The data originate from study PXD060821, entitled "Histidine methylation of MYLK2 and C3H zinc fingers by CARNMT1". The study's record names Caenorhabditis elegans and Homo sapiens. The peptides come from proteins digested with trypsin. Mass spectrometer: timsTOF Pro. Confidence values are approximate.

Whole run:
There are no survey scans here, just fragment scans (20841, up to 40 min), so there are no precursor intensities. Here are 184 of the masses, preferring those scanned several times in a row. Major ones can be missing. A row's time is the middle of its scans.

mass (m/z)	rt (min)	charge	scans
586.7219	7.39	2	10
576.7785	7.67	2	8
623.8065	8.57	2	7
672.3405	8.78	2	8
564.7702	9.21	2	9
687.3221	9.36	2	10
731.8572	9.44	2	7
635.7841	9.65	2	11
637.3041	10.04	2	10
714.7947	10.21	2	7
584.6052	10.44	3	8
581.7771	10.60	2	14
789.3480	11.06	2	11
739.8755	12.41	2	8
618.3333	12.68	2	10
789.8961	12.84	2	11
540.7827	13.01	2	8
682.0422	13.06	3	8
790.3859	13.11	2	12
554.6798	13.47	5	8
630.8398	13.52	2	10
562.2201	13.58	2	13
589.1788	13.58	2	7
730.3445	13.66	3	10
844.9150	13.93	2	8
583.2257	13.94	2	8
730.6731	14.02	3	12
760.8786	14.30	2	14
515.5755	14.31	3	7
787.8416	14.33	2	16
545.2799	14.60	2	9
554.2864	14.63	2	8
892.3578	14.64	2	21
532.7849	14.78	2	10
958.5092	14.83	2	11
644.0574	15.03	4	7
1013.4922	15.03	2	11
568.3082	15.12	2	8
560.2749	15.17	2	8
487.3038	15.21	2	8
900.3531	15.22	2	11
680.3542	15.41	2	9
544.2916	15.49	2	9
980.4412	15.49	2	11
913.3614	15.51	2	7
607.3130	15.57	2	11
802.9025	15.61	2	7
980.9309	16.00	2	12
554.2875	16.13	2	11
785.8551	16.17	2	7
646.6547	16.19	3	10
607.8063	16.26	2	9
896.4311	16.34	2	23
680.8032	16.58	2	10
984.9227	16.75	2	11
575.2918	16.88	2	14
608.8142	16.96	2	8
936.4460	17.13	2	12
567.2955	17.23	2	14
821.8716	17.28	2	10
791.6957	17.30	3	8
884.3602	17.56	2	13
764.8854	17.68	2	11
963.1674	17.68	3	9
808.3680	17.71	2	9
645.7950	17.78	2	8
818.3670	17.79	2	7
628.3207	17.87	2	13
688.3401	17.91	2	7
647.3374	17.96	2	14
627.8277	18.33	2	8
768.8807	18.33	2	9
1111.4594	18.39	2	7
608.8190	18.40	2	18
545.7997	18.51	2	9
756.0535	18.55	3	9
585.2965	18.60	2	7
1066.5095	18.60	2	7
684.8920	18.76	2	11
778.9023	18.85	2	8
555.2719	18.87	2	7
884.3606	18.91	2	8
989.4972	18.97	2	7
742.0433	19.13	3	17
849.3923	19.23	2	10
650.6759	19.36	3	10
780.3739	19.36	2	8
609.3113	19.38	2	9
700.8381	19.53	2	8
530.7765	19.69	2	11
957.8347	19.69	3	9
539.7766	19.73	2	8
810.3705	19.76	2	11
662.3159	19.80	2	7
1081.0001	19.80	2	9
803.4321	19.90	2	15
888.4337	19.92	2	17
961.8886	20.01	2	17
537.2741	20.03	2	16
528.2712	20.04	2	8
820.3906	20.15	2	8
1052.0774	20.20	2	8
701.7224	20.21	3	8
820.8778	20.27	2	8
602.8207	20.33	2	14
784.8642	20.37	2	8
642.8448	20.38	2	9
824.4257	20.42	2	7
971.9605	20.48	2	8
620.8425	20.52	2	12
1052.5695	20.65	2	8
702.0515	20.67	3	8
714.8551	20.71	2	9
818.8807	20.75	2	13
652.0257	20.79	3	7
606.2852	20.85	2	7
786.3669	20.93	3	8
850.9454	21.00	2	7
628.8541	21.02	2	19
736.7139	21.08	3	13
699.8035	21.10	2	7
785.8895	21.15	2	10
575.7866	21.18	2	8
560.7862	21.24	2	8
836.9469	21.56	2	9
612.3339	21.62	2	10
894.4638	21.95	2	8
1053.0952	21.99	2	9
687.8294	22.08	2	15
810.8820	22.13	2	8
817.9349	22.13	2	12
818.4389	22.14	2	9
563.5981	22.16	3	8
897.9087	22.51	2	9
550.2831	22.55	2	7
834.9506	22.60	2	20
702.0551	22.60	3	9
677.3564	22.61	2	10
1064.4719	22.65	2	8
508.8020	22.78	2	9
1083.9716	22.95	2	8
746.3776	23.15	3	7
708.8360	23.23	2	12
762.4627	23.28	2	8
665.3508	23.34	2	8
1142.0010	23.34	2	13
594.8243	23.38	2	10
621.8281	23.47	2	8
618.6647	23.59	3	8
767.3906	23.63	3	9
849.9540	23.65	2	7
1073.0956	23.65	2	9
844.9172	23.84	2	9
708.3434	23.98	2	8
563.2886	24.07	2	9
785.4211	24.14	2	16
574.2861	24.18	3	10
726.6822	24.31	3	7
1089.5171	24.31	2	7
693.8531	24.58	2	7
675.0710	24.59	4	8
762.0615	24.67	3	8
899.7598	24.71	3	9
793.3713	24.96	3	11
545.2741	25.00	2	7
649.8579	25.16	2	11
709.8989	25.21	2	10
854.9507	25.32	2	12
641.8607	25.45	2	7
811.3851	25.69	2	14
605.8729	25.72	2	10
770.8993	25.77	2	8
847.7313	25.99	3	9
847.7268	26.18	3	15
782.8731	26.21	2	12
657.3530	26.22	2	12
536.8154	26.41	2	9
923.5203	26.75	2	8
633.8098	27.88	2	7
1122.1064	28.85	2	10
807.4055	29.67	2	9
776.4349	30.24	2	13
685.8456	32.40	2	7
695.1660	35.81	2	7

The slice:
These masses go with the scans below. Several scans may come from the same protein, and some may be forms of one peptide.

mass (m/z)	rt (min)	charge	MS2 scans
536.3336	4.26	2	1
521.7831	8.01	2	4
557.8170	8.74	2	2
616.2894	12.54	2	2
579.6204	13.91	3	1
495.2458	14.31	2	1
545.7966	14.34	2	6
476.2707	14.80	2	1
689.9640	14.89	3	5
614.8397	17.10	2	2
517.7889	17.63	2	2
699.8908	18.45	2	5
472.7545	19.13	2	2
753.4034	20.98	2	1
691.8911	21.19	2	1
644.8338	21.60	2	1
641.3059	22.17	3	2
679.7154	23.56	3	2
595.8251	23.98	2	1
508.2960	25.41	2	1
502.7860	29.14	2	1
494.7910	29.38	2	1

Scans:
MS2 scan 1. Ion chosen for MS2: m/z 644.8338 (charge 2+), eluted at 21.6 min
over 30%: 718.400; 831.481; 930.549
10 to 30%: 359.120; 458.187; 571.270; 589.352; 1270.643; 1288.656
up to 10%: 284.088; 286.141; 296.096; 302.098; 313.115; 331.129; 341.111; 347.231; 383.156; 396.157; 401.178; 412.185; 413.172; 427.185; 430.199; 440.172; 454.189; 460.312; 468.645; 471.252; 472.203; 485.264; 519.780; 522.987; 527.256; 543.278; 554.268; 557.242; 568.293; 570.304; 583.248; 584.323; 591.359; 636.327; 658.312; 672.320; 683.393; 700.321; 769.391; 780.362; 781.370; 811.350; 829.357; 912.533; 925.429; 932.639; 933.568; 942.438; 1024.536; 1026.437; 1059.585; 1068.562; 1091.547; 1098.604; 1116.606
Peak annotations: 284.09 -> internal-DGE-H2O; 286.14 -> internal-GEV; 302.10 -> internal-DGE; 341.11 -> b4-H2O; 347.23 -> y3; 359.12 -> b4; 440.17 -> b5-H2O; 458.19 -> b5; 460.31 -> y4; 543.28 -> a6; 571.27 -> b6; 589.35 -> y5; 636.33 -> p-NH3++; 672.32 -> a7; 700.32 -> b7; 718.40 -> y6; 811.35 -> b8-H2O; 829.36 -> b8; 831.48 -> y7; 912.53 -> y8-H2O; 930.55 -> y8; 942.44 -> b9; 1059.59 -> y9; 1098.60 -> y10-H2O; 1116.61 -> y10; 1288.66 -> p
Ranked matches:
1) GDGEVLEEIVTK (prob. 99%)
Protein: ADP-ribosylation factor-like protein 6-interacting protein 4 (ARL6IP4, Q66PJ3, Homo sapiens)

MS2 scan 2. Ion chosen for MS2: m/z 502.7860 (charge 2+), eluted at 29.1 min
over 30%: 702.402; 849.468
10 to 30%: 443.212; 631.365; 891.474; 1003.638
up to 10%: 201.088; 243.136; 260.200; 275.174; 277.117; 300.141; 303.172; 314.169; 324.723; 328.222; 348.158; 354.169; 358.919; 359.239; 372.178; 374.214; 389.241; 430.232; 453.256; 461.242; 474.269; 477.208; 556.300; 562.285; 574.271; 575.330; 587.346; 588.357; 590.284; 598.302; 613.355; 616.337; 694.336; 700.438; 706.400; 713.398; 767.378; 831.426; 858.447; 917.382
Peak annotations: 201.09 -> internal-AE; 243.14 -> internal-EL; 260.20 -> y2; 275.17 -> a2; 303.17 -> b2; 348.16 -> internal-FAE; 354.17 -> internal-ELE-H2O; 372.18 -> internal-ELE; 374.21 -> b3; 389.24 -> y3; 443.21 -> internal-AELE; 461.24 -> internal-FAEL; 613.36 -> y5-H2O; 616.34 -> b5; 631.37 -> y5; 702.40 -> y6; 849.47 -> y7; 858.45 -> b7
Ranked matches:
1) [Acetyl]-LFAELEIK (prob. 85%)
2) something else (prob. 15%)
Protein: DnaJ homolog subfamily C member 8 (DNAJC8, O75937, Homo sapiens)

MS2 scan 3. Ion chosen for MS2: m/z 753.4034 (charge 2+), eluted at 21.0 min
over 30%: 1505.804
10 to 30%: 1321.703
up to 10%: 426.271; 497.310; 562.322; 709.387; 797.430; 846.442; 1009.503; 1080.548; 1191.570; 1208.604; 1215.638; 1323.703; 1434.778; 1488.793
Peak annotations: 426.27 -> b4; 497.31 -> b5; 562.32 -> y6; 709.39 -> y7; 797.43 -> b7; 846.44 -> y8; 1009.50 -> y9; 1080.55 -> y10; 1191.57 -> y11-NH3; 1208.60 -> y11; 1215.64 -> b11; 1321.70 -> y12; 1434.78 -> y13; 1505.80 -> p
Ranked matches:
1) AILQAYHFTGLSGK (prob. 99%)
Protein: Centromere protein O (CENPO, Q9BU64, Homo sapiens)

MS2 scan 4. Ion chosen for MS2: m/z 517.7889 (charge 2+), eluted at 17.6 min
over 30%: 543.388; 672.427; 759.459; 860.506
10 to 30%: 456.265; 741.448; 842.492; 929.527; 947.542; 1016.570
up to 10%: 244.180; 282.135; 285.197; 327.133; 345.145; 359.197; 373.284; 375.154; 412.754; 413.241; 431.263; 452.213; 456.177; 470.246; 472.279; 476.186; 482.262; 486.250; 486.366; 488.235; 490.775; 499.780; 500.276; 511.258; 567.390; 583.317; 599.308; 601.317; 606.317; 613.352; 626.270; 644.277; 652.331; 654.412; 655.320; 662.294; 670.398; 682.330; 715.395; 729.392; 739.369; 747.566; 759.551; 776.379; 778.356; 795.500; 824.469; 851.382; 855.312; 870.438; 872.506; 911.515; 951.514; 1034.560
Peak annotations: 345.15 -> b4-H2O; 373.28 -> y3; 375.15 -> internal-TSEG; 413.24 -> internal-EGLL; 486.37 -> y4; 543.39 -> y5; 644.28 -> b7-H2O; 654.41 -> y6-H2O; 662.29 -> b7; 672.43 -> y6; 741.45 -> y7-H2O; 759.46 -> y7; 842.49 -> y8-H2O; 860.51 -> y8; 929.53 -> y9-H2O; 947.54 -> y9
Ranked matches:
1) SSTSEGLLLK (prob. 99%)
Protein: Large ribosomal subunit protein uL1m (MRPL1, Q9BYD6, Homo sapiens)

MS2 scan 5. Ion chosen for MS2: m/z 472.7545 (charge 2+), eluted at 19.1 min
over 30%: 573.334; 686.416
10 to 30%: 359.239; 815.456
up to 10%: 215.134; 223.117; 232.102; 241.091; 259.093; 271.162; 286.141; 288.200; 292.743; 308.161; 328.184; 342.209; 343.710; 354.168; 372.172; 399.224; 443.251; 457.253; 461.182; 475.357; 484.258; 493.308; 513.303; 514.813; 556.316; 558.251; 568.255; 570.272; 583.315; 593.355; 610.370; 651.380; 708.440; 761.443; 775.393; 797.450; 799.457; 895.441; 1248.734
Peak annotations: 259.09 -> b2; 288.20 -> y2; 328.18 -> internal-LVD; 342.21 -> y3-NH3; 343.71 -> y6++; 354.17 -> b3-H2O; 359.24 -> y3; 372.17 -> b3; 399.22 -> y7-H2O++; 556.32 -> y5-NH3; 568.26 -> b5-H2O; 573.33 -> y5; 686.42 -> y6; 797.45 -> y7-H2O; 815.46 -> y7
Ranked matches:
1) EELVDALR (prob. 99%)
Protein: Mitochondrial mRNA pseudouridine synthase RPUSD3 (RPUSD3, Q6P087, Homo sapiens)

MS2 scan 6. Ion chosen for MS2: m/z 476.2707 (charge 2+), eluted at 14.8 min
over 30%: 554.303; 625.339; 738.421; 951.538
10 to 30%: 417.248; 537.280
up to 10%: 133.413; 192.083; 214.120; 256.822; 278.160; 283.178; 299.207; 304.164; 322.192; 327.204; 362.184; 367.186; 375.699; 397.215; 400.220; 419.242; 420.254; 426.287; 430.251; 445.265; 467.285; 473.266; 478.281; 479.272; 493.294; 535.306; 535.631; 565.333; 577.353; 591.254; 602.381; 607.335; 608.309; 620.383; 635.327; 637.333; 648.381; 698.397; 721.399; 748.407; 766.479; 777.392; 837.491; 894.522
Peak annotations: 214.12 -> b3; 299.21 -> a4; 304.16 -> y2; 327.20 -> b4; 400.22 -> y3-NH3; 417.25 -> y3; 535.31 -> b6; 537.28 -> y4-NH3; 554.30 -> y4; 607.34 -> y5-H2O; 608.31 -> y5-NH3; 625.34 -> y5; 648.38 -> b7; 721.40 -> y6-NH3; 738.42 -> y6; 837.49 -> y7; 894.52 -> y8; 951.54 -> p
Ranked matches:
1) GGVLAHLER (prob. 99%)
Protein: Centromere protein O (CENPO, Q9BU64, Homo sapiens)

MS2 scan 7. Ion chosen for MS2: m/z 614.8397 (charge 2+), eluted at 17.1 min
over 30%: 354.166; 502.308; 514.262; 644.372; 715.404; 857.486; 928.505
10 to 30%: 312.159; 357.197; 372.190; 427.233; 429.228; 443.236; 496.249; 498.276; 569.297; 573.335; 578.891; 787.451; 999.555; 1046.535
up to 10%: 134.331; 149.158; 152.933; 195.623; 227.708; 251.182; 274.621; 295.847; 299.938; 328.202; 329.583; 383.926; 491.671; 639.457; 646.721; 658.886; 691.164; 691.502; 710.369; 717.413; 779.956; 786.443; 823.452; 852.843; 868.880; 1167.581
Peak annotations: 372.19 -> b4; 496.25 -> b6-H2O; 514.26 -> b6; 644.37 -> y5; 715.40 -> y6; 786.44 -> y7; 857.49 -> y8; 928.51 -> y9; 999.56 -> y10
Ranked matches:
1) QTAAAAALVEQR (prob. 99%)
Protein: Apoptotic enhancer 1 protein (ape-1, Q9XVN3, Caenorhabditis elegans)

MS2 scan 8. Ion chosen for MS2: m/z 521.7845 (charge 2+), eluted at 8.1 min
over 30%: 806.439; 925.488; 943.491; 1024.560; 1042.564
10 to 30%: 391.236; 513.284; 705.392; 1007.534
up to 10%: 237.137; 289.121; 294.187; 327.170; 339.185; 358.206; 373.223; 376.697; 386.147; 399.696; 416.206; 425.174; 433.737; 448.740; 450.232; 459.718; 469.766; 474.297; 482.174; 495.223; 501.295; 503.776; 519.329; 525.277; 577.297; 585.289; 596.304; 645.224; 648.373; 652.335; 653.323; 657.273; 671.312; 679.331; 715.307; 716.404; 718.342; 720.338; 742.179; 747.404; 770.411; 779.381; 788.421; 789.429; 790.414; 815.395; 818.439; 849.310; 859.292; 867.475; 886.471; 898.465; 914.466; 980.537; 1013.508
Peak annotations: 237.14 -> b2; 294.19 -> y2; 373.22 -> y3-H2O; 391.24 -> y3; 448.74 -> b8++; 513.28 -> p-NH3++; 519.33 -> y4; 648.37 -> y5; 652.34 -> b6; 705.39 -> y6; 788.42 -> y7-H2O; 789.43 -> y7-NH3; 806.44 -> y7; 925.49 -> y8-H2O; 943.49 -> y8; 1042.56 -> p
Ranked matches:
1) VHTGEKPFK (prob. 99%)
Protein: Zinc finger protein 664 (ZNF664, Q8N3J9, Homo sapiens) (or a close relative)

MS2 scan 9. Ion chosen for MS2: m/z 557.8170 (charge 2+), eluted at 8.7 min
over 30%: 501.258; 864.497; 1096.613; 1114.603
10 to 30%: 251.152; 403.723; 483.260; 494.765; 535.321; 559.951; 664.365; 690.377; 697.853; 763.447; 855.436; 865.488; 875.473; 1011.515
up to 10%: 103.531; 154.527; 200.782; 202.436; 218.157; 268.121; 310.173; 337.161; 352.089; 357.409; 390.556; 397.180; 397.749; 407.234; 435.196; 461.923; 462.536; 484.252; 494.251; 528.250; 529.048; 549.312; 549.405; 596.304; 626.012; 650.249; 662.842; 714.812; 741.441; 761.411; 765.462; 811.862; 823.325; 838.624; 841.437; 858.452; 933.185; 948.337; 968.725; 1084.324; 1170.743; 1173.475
Peak annotations: 251.15 -> b2; 310.17 -> y2; 407.23 -> y3; 535.32 -> y4; 549.31 -> p-NH3++; 664.37 -> y5; 763.45 -> y6; 864.50 -> y7
Ranked matches:
1) IHTVEKPYK (prob. 99%)
Protein: Zinc finger protein 664 (ZNF664, Q8N3J9, Homo sapiens) (or a close relative)

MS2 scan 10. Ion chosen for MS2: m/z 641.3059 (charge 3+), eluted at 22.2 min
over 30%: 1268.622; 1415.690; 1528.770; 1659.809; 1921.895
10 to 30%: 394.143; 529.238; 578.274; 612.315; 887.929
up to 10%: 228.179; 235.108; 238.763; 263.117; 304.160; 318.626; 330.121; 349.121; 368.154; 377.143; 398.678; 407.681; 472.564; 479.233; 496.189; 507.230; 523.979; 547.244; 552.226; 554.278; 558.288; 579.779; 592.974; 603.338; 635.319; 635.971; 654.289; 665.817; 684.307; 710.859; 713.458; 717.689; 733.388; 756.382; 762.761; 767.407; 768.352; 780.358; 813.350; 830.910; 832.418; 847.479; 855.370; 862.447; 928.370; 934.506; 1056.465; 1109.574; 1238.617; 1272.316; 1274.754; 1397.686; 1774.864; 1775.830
Peak annotations: 235.11 -> a2; 304.16 -> y2; 394.14 -> b3; 479.23 -> a4; 507.23 -> b4; 529.24 -> y4-H2O; 547.24 -> y4; 578.27 -> y9++; 654.29 -> b5; 684.31 -> y5; 756.38 -> y12-NH3++; 813.35 -> y6; 887.93 -> y14++; 928.37 -> y7; 1056.47 -> y8; 1109.57 -> b9; 1238.62 -> b10; 1268.62 -> y10; 1397.69 -> y11-H2O; 1415.69 -> y11; 1528.77 -> y12; 1659.81 -> y13; 1774.86 -> y14
Ranked matches:
1) FDMIFIVKDEHNEER (prob. 99%)
Protein: DNA replication licensing factor MCM5 (MCM5, P33992, Homo sapiens)

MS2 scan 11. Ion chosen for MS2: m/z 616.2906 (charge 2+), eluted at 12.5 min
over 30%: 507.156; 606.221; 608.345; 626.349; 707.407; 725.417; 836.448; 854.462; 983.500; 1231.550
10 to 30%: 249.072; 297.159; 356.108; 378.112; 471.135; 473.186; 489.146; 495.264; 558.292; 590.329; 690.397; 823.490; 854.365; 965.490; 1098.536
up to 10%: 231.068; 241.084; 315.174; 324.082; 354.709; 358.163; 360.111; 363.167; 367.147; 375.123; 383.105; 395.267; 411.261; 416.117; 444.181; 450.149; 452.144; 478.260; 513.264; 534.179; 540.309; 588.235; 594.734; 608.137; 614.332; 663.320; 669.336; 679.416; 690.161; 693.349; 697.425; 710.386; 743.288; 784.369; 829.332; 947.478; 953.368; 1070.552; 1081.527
Peak annotations: 249.07 -> y2; 297.16 -> b3-H2O; 378.11 -> y3; 411.26 -> internal-PTIV; 473.19 -> internal-VEED; 489.15 -> y4-H2O; 495.26 -> b5-H2O; 507.16 -> y4; 513.26 -> b5; 606.22 -> y5; 608.35 -> b6-H2O; 626.35 -> b6; 697.43 -> a7; 707.41 -> b7-H2O; 725.42 -> b7; 836.45 -> b8-H2O; 854.46 -> b8; 965.49 -> b9-H2O; 983.50 -> b9; 1098.54 -> b10
Ranked matches:
1) EGKPTIVEEDD (prob. 99%)
Protein: DnaJ homolog subfamily C member 8 (DNAJC8, O75937, Homo sapiens)

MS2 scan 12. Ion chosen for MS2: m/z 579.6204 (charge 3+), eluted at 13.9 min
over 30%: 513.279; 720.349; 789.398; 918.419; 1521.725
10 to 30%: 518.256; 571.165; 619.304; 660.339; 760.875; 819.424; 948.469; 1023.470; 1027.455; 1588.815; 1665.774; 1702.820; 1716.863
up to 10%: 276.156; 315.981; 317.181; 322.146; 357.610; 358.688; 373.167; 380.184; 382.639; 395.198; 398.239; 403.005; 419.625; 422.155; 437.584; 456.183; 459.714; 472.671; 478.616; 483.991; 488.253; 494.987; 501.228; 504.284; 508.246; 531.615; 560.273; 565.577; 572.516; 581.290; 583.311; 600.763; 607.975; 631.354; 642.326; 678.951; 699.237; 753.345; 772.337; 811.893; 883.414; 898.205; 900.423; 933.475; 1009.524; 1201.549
Peak annotations: 276.16 -> y2; 373.17 -> y3-NH3; 395.20 -> b6++; 459.71 -> b7++; 501.23 -> y4-NH3; 513.28 -> b4; 518.26 -> y4; 619.30 -> y5; 642.33 -> b5-H2O; 660.34 -> b5; 720.35 -> y6; 789.40 -> b6; 819.42 -> y7; 900.42 -> b7-H2O; 918.42 -> b7; 948.47 -> y8
Ranked matches:
1) LRQDFEEVTTQNEK (prob. 99%)
Protein: E3 ubiquitin-protein ligase BRE1A (RNF20, Q5VTR2, Homo sapiens)

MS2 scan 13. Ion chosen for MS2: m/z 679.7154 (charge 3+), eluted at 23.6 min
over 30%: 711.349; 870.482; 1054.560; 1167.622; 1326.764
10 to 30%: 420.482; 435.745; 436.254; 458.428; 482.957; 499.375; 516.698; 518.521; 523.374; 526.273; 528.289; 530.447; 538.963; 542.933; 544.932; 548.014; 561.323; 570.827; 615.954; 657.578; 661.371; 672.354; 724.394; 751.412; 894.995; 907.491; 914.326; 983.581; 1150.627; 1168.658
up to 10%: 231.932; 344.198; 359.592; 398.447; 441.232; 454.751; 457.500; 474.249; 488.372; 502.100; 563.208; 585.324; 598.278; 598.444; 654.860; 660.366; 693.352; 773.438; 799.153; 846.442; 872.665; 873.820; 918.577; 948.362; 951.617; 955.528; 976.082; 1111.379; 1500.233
Peak annotations: 344.20 -> internal-PVF; 435.75 -> y8++; 660.37 -> y6; 693.35 -> b6-H2O; 773.44 -> y7; 870.48 -> y8; 907.49 -> b8; 983.58 -> y9; 1054.56 -> b9; 1167.62 -> b10; 1326.76 -> y12
Ranked matches:
1) IHHHSVPVFIPLEEIAAK (prob. 90%)
Protein: Centromere protein O (CENPO, Q9BU64, Homo sapiens)

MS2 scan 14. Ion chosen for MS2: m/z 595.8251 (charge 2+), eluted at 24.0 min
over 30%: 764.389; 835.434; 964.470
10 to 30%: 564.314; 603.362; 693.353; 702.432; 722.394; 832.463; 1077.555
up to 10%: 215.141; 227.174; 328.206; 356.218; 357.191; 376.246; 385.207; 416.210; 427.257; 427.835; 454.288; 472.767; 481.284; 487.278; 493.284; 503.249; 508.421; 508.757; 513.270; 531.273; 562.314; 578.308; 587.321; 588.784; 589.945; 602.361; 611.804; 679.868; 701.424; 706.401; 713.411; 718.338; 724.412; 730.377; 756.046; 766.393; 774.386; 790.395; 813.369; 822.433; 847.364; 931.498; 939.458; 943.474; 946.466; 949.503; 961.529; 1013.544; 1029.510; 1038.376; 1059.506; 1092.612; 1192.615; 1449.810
Peak annotations: 227.17 -> b2; 356.22 -> b3; 385.21 -> internal-LEAA; 427.26 -> b4; 564.31 -> y4; 587.32 -> p-NH3++; 693.35 -> y5; 764.39 -> y6; 835.43 -> y7; 946.47 -> y8-H2O; 964.47 -> y8; 1077.56 -> y9
Ranked matches:
1) LLEAAEFLER (prob. 99%)
Protein: Max-interacting protein 1 (MXI1, P50539, Homo sapiens)

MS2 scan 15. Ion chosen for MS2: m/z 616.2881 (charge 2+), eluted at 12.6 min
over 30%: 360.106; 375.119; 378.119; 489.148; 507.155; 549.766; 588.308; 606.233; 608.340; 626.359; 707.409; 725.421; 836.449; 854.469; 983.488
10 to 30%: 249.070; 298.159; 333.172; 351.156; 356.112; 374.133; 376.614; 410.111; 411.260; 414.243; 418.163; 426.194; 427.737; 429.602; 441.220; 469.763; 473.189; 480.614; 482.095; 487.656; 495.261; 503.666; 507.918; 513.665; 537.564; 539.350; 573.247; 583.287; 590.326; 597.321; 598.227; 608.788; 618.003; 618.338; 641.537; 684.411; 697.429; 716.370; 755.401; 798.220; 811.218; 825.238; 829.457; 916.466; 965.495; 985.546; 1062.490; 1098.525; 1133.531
The same precursor as scan 11 and at about the same time. Recurring here: scan 11's b7, b8, b9, b10, y2, y3, y4 and y5.
Peak annotations: 249.07 -> y2; 360.11 -> y3-H2O; 378.12 -> y3; 411.26 -> internal-PTIV; 427.74 -> b8++; 473.19 -> internal-VEED; 489.15 -> y4-H2O; 495.26 -> b5-H2O; 507.16 -> y4; 549.77 -> b10++; 606.23 -> y5; 608.34 -> b6-H2O; 626.36 -> b6; 697.43 -> a7; 707.41 -> b7-H2O; 725.42 -> b7; 836.45 -> b8-H2O; 854.47 -> b8; 965.50 -> b9-H2O; 983.49 -> b9; 1098.53 -> b10
Ranked matches:
1) EGKPTIVEEDD (prob. 99%)
Protein: DnaJ homolog subfamily C member 8 (DNAJC8, O75937, Homo sapiens)

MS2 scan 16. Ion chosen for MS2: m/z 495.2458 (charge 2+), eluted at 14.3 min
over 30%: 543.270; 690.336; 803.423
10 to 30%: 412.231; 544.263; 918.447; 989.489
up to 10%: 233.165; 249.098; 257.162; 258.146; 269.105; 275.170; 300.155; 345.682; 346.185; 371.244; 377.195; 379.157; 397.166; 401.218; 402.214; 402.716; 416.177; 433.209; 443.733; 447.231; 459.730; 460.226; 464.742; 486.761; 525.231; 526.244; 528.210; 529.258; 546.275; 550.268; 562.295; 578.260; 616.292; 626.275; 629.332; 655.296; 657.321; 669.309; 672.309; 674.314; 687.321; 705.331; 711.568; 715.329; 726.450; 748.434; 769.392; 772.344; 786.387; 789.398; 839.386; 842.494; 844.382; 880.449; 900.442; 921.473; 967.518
Peak annotations: 257.16 -> y2-H2O; 258.15 -> y2-NH3; 269.11 -> internal-MH; 275.17 -> y2; 300.16 -> b3; 397.17 -> internal-MHQ; 402.21 -> y6++; 412.23 -> y3; 416.18 -> internal-FMH; 447.23 -> b4; 459.73 -> y7++; 526.24 -> y4-NH3; 529.26 -> internal-LFMH; 543.27 -> y4; 550.27 -> a5; 578.26 -> b5; 690.34 -> y5; 715.33 -> b6; 786.39 -> y6-NH3; 803.42 -> y6; 900.44 -> y7-H2O; 918.45 -> y7; 989.49 -> p
Ranked matches:
1) ADLFMHQK (prob. 99%)
Protein: Zinc finger protein 664 (ZNF664, Q8N3J9, Homo sapiens)

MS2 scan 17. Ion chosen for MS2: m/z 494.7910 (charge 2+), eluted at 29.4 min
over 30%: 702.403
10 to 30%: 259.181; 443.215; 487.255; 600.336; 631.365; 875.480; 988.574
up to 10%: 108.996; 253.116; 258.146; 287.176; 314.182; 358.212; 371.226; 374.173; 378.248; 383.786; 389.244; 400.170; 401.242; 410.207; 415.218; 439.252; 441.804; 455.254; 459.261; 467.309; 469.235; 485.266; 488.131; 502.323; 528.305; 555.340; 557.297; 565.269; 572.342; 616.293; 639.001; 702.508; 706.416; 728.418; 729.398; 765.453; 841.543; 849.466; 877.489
Relative to scan 2, this peptide measures about 15.99 Da lighter. Shared peaks include scan 2's y5, y6 and y7. Moved by the same mass: scan 2's b2 to 287.18, b5 to 600.34.
Peak annotations: 259.18 -> a2; 287.18 -> b2; 358.21 -> b3; 371.23 -> y3-H2O; 443.22 -> internal-AELE; 459.26 -> a4; 487.26 -> b4; 502.32 -> y4; 572.34 -> a5; 600.34 -> b5; 631.37 -> y5; 702.40 -> y6; 849.47 -> y7; 988.57 -> p
Ranked matches:
1) [Delta:H(2)C(2)]-LFAELEIK (prob. 90%)
Protein: DnaJ homolog subfamily C member 8 (DNAJC8, O75937, Homo sapiens)

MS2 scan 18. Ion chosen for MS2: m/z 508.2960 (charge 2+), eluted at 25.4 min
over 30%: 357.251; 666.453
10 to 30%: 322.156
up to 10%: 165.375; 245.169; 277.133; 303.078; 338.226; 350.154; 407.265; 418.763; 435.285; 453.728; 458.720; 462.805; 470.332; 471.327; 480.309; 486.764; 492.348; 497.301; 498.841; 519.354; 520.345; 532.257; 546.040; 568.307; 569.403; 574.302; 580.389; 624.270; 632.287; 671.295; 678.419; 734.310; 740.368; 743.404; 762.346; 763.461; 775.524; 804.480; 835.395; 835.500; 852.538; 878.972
Peak annotations: 322.16 -> a2; 350.15 -> b2; 357.25 -> y3; 407.27 -> internal-PVIP; 470.33 -> y4; 569.40 -> y5; 666.45 -> y6; 835.50 -> y7-NH3; 852.54 -> y7
Ranked matches:
1) YWPVIPLK (prob. 90%)
Protein: Gem-associated protein 8 (GEMIN8, Q9NWZ8, Homo sapiens)

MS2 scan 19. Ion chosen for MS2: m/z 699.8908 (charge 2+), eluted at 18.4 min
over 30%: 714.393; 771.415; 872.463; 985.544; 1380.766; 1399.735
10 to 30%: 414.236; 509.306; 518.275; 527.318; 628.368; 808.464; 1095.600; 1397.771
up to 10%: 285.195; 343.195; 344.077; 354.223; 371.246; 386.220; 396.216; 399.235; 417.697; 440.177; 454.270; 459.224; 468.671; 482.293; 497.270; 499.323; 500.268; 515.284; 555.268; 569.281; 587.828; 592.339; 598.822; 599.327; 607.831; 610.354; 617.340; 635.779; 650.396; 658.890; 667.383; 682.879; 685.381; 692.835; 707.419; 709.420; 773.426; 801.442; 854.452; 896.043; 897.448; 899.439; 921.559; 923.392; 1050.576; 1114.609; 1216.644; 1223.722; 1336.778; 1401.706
Peak annotations: 343.20 -> internal-TQL; 371.25 -> y3; 386.22 -> y7++; 414.24 -> b4; 499.32 -> a5; 500.27 -> y4-H2O; 509.31 -> b5-H2O; 518.28 -> y4; 527.32 -> b5; 598.82 -> y11-H2O++; 599.33 -> y11-NH3++; 607.83 -> y11++; 610.35 -> b6-H2O; 617.34 -> y5; 628.37 -> b6; 650.40 -> y6-CH4SO; 667.38 -> b7-H2O; 685.38 -> b7; 707.42 -> y7-CH4SO; 714.39 -> y6; 771.42 -> y7; 808.46 -> y8-CH4SO; 854.45 -> y8-H2O; 872.46 -> y8; 985.54 -> y9; 1095.60 -> y10-H2O
Ranked matches:
1) LATQLTGPVM[Oxidation]PVR (prob. 99%)
Protein: Large ribosomal subunit protein eL13 (RPL13, P26373, Homo sapiens)

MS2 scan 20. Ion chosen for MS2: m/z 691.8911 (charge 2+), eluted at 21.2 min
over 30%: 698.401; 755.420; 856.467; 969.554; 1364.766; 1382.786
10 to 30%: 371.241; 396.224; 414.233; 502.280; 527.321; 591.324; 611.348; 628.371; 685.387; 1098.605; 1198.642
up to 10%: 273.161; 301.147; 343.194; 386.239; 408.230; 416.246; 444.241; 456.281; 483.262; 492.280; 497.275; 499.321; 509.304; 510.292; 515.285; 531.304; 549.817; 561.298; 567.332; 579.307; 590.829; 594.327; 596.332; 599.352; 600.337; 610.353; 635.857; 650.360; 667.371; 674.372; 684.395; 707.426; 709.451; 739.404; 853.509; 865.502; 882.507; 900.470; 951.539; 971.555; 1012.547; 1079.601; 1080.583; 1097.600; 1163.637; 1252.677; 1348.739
Relative to scan 19, the neutral mass is about 16.00 Da lighter. Shared peaks include scan 19's b4, b5, b6, b7 and y3. Moved by the same mass: that scan's y4 to 502.28, y6 to 698.40, y7 to 755.42, y8 to 856.47, y9 to 969.55.
Peak annotations: 371.24 -> y3; 386.24 -> a4; 396.22 -> b4-H2O; 414.23 -> b4; 499.32 -> a5; 502.28 -> y4; 509.30 -> b5-H2O; 510.29 -> b5-NH3; 527.32 -> b5; 590.83 -> y11-H2O++; 591.32 -> y11-NH3++; 610.35 -> b6-H2O; 611.35 -> b6-NH3; 628.37 -> b6; 667.37 -> b7-H2O; 685.39 -> b7; 698.40 -> y6; 755.42 -> y7; 856.47 -> y8; 951.54 -> y9-H2O; 969.55 -> y9; 1012.55 -> b10; 1079.60 -> y10-H2O; 1080.58 -> y10-NH3; 1097.60 -> y10; 1198.64 -> y11; 1252.68 -> y12-NH3; 1382.79 -> p
Ranked matches:
1) LATQLTGPVMPVR (prob. 99%)
Protein: Large ribosomal subunit protein eL13 (RPL13, P26373, Homo sapiens)

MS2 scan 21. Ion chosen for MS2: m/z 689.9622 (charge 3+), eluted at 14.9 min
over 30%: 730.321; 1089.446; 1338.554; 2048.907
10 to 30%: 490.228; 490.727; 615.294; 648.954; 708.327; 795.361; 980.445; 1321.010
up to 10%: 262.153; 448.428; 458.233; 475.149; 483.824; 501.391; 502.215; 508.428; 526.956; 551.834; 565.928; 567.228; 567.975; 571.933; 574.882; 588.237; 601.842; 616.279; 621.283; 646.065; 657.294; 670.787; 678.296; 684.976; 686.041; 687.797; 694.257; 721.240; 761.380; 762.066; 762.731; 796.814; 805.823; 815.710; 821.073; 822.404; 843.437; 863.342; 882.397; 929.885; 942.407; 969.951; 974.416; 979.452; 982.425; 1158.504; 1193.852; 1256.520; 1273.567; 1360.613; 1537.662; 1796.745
Peak annotations: 458.23 -> y4; 475.15 -> internal-DPM[Oxidation]D; 490.23 -> y9++; 502.22 -> b4; 615.29 -> b5; 708.33 -> y6; 730.32 -> b6; 795.36 -> y7; 796.81 -> b14-H2O++; 805.82 -> b14++; 863.34 -> b15++; 882.40 -> y8; 974.42 -> b8; 979.45 -> y9; 1089.45 -> b9; 1256.52 -> b11-NH3; 1338.55 -> y12; 1796.75 -> b16
Ranked matches:
1) KDEELDPM[Oxidation]DPSSYSDAPR (prob. 99%)
Protein: Polyglutamine-binding protein 1 (PQBP1, O60828, Homo sapiens)

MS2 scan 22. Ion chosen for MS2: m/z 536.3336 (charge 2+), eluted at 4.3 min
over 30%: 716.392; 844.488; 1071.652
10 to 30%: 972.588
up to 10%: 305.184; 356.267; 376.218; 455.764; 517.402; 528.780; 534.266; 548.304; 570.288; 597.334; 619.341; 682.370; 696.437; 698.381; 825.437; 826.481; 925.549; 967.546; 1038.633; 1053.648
Peak annotations: 305.18 -> y3; 356.27 -> b3; 376.22 -> y4; 548.30 -> y6; 619.34 -> y7; 696.44 -> b7; 698.38 -> y8-H2O; 716.39 -> y8; 826.48 -> y9-H2O; 844.49 -> y9; 925.55 -> b10; 972.59 -> y10; 1071.65 -> p
Ranked matches:
1) VKKPATAAGTK (prob. 99%)
Protein: Histone H1.3 (H1-3, P16402, Homo sapiens)

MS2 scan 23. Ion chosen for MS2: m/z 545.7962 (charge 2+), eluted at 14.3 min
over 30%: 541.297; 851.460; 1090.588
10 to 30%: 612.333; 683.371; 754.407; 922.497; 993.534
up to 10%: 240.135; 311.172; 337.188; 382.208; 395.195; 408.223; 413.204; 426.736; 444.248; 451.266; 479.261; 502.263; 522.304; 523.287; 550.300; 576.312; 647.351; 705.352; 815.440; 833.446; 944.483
Peak annotations: -
Ranked matches: no peptide assigned

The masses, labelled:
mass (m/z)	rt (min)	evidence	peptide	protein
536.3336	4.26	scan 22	VKKPATAAGTK	H1-3
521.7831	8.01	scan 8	VHTGEKPFK	ZNF664 (or a close relative)
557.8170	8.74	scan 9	IHTVEKPYK	ZNF664 (or a close relative)
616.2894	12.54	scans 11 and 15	EGKPTIVEEDD	DNAJC8
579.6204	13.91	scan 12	LRQDFEEVTTQNEK	RNF20
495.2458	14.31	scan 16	ADLFMHQK	ZNF664
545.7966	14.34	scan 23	unlabelled	-
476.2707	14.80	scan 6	GGVLAHLER	CENPO
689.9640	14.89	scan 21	KDEELDPM[Oxidation]DPSSYSDAPR	PQBP1
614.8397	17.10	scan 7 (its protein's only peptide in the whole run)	QTAAAAALVEQR	ape-1 (rests on one peptide)
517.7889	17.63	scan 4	SSTSEGLLLK	MRPL1
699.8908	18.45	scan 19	LATQLTGPVM[Oxidation]PVR	RPL13
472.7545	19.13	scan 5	EELVDALR	RPUSD3
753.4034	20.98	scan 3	AILQAYHFTGLSGK	CENPO
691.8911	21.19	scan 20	LATQLTGPVMPVR	RPL13
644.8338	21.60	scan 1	GDGEVLEEIVTK	ARL6IP4
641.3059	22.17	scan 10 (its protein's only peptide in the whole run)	FDMIFIVKDEHNEER	MCM5 (rests on one peptide)
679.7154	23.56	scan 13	IHHHSVPVFIPLEEIAAK	CENPO
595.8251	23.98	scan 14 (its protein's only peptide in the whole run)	LLEAAEFLER	MXI1 (rests on one peptide)
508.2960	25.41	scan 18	YWPVIPLK	GEMIN8
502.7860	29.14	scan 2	[Acetyl]-LFAELEIK	DNAJC8
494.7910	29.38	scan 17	[Delta:H(2)C(2)]-LFAELEIK	DNAJC8

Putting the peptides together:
- Scans 2, 11, 15 and 17: 2 peptides of DnaJ homolog subfamily C member 8 (DNAJC8, O75937, Homo sapiens). These scans cover residues 144-154 and 169-176 of its 253 residues.
- Scans 3, 6 and 13: 3 peptides of Centromere protein O (CENPO, Q9BU64, Homo sapiens). These scans cover residues 15-23, 103-116 and 150-167 of its 300 residues.
- Scans 8, 9 and 16: 3 peptides of Zinc finger protein 664 (ZNF664, Q8N3J9, Homo sapiens). These scans cover residues 16-23, 80-88 and 136-144 of its 261 residues. 2 of the peptides could also come from a close relative.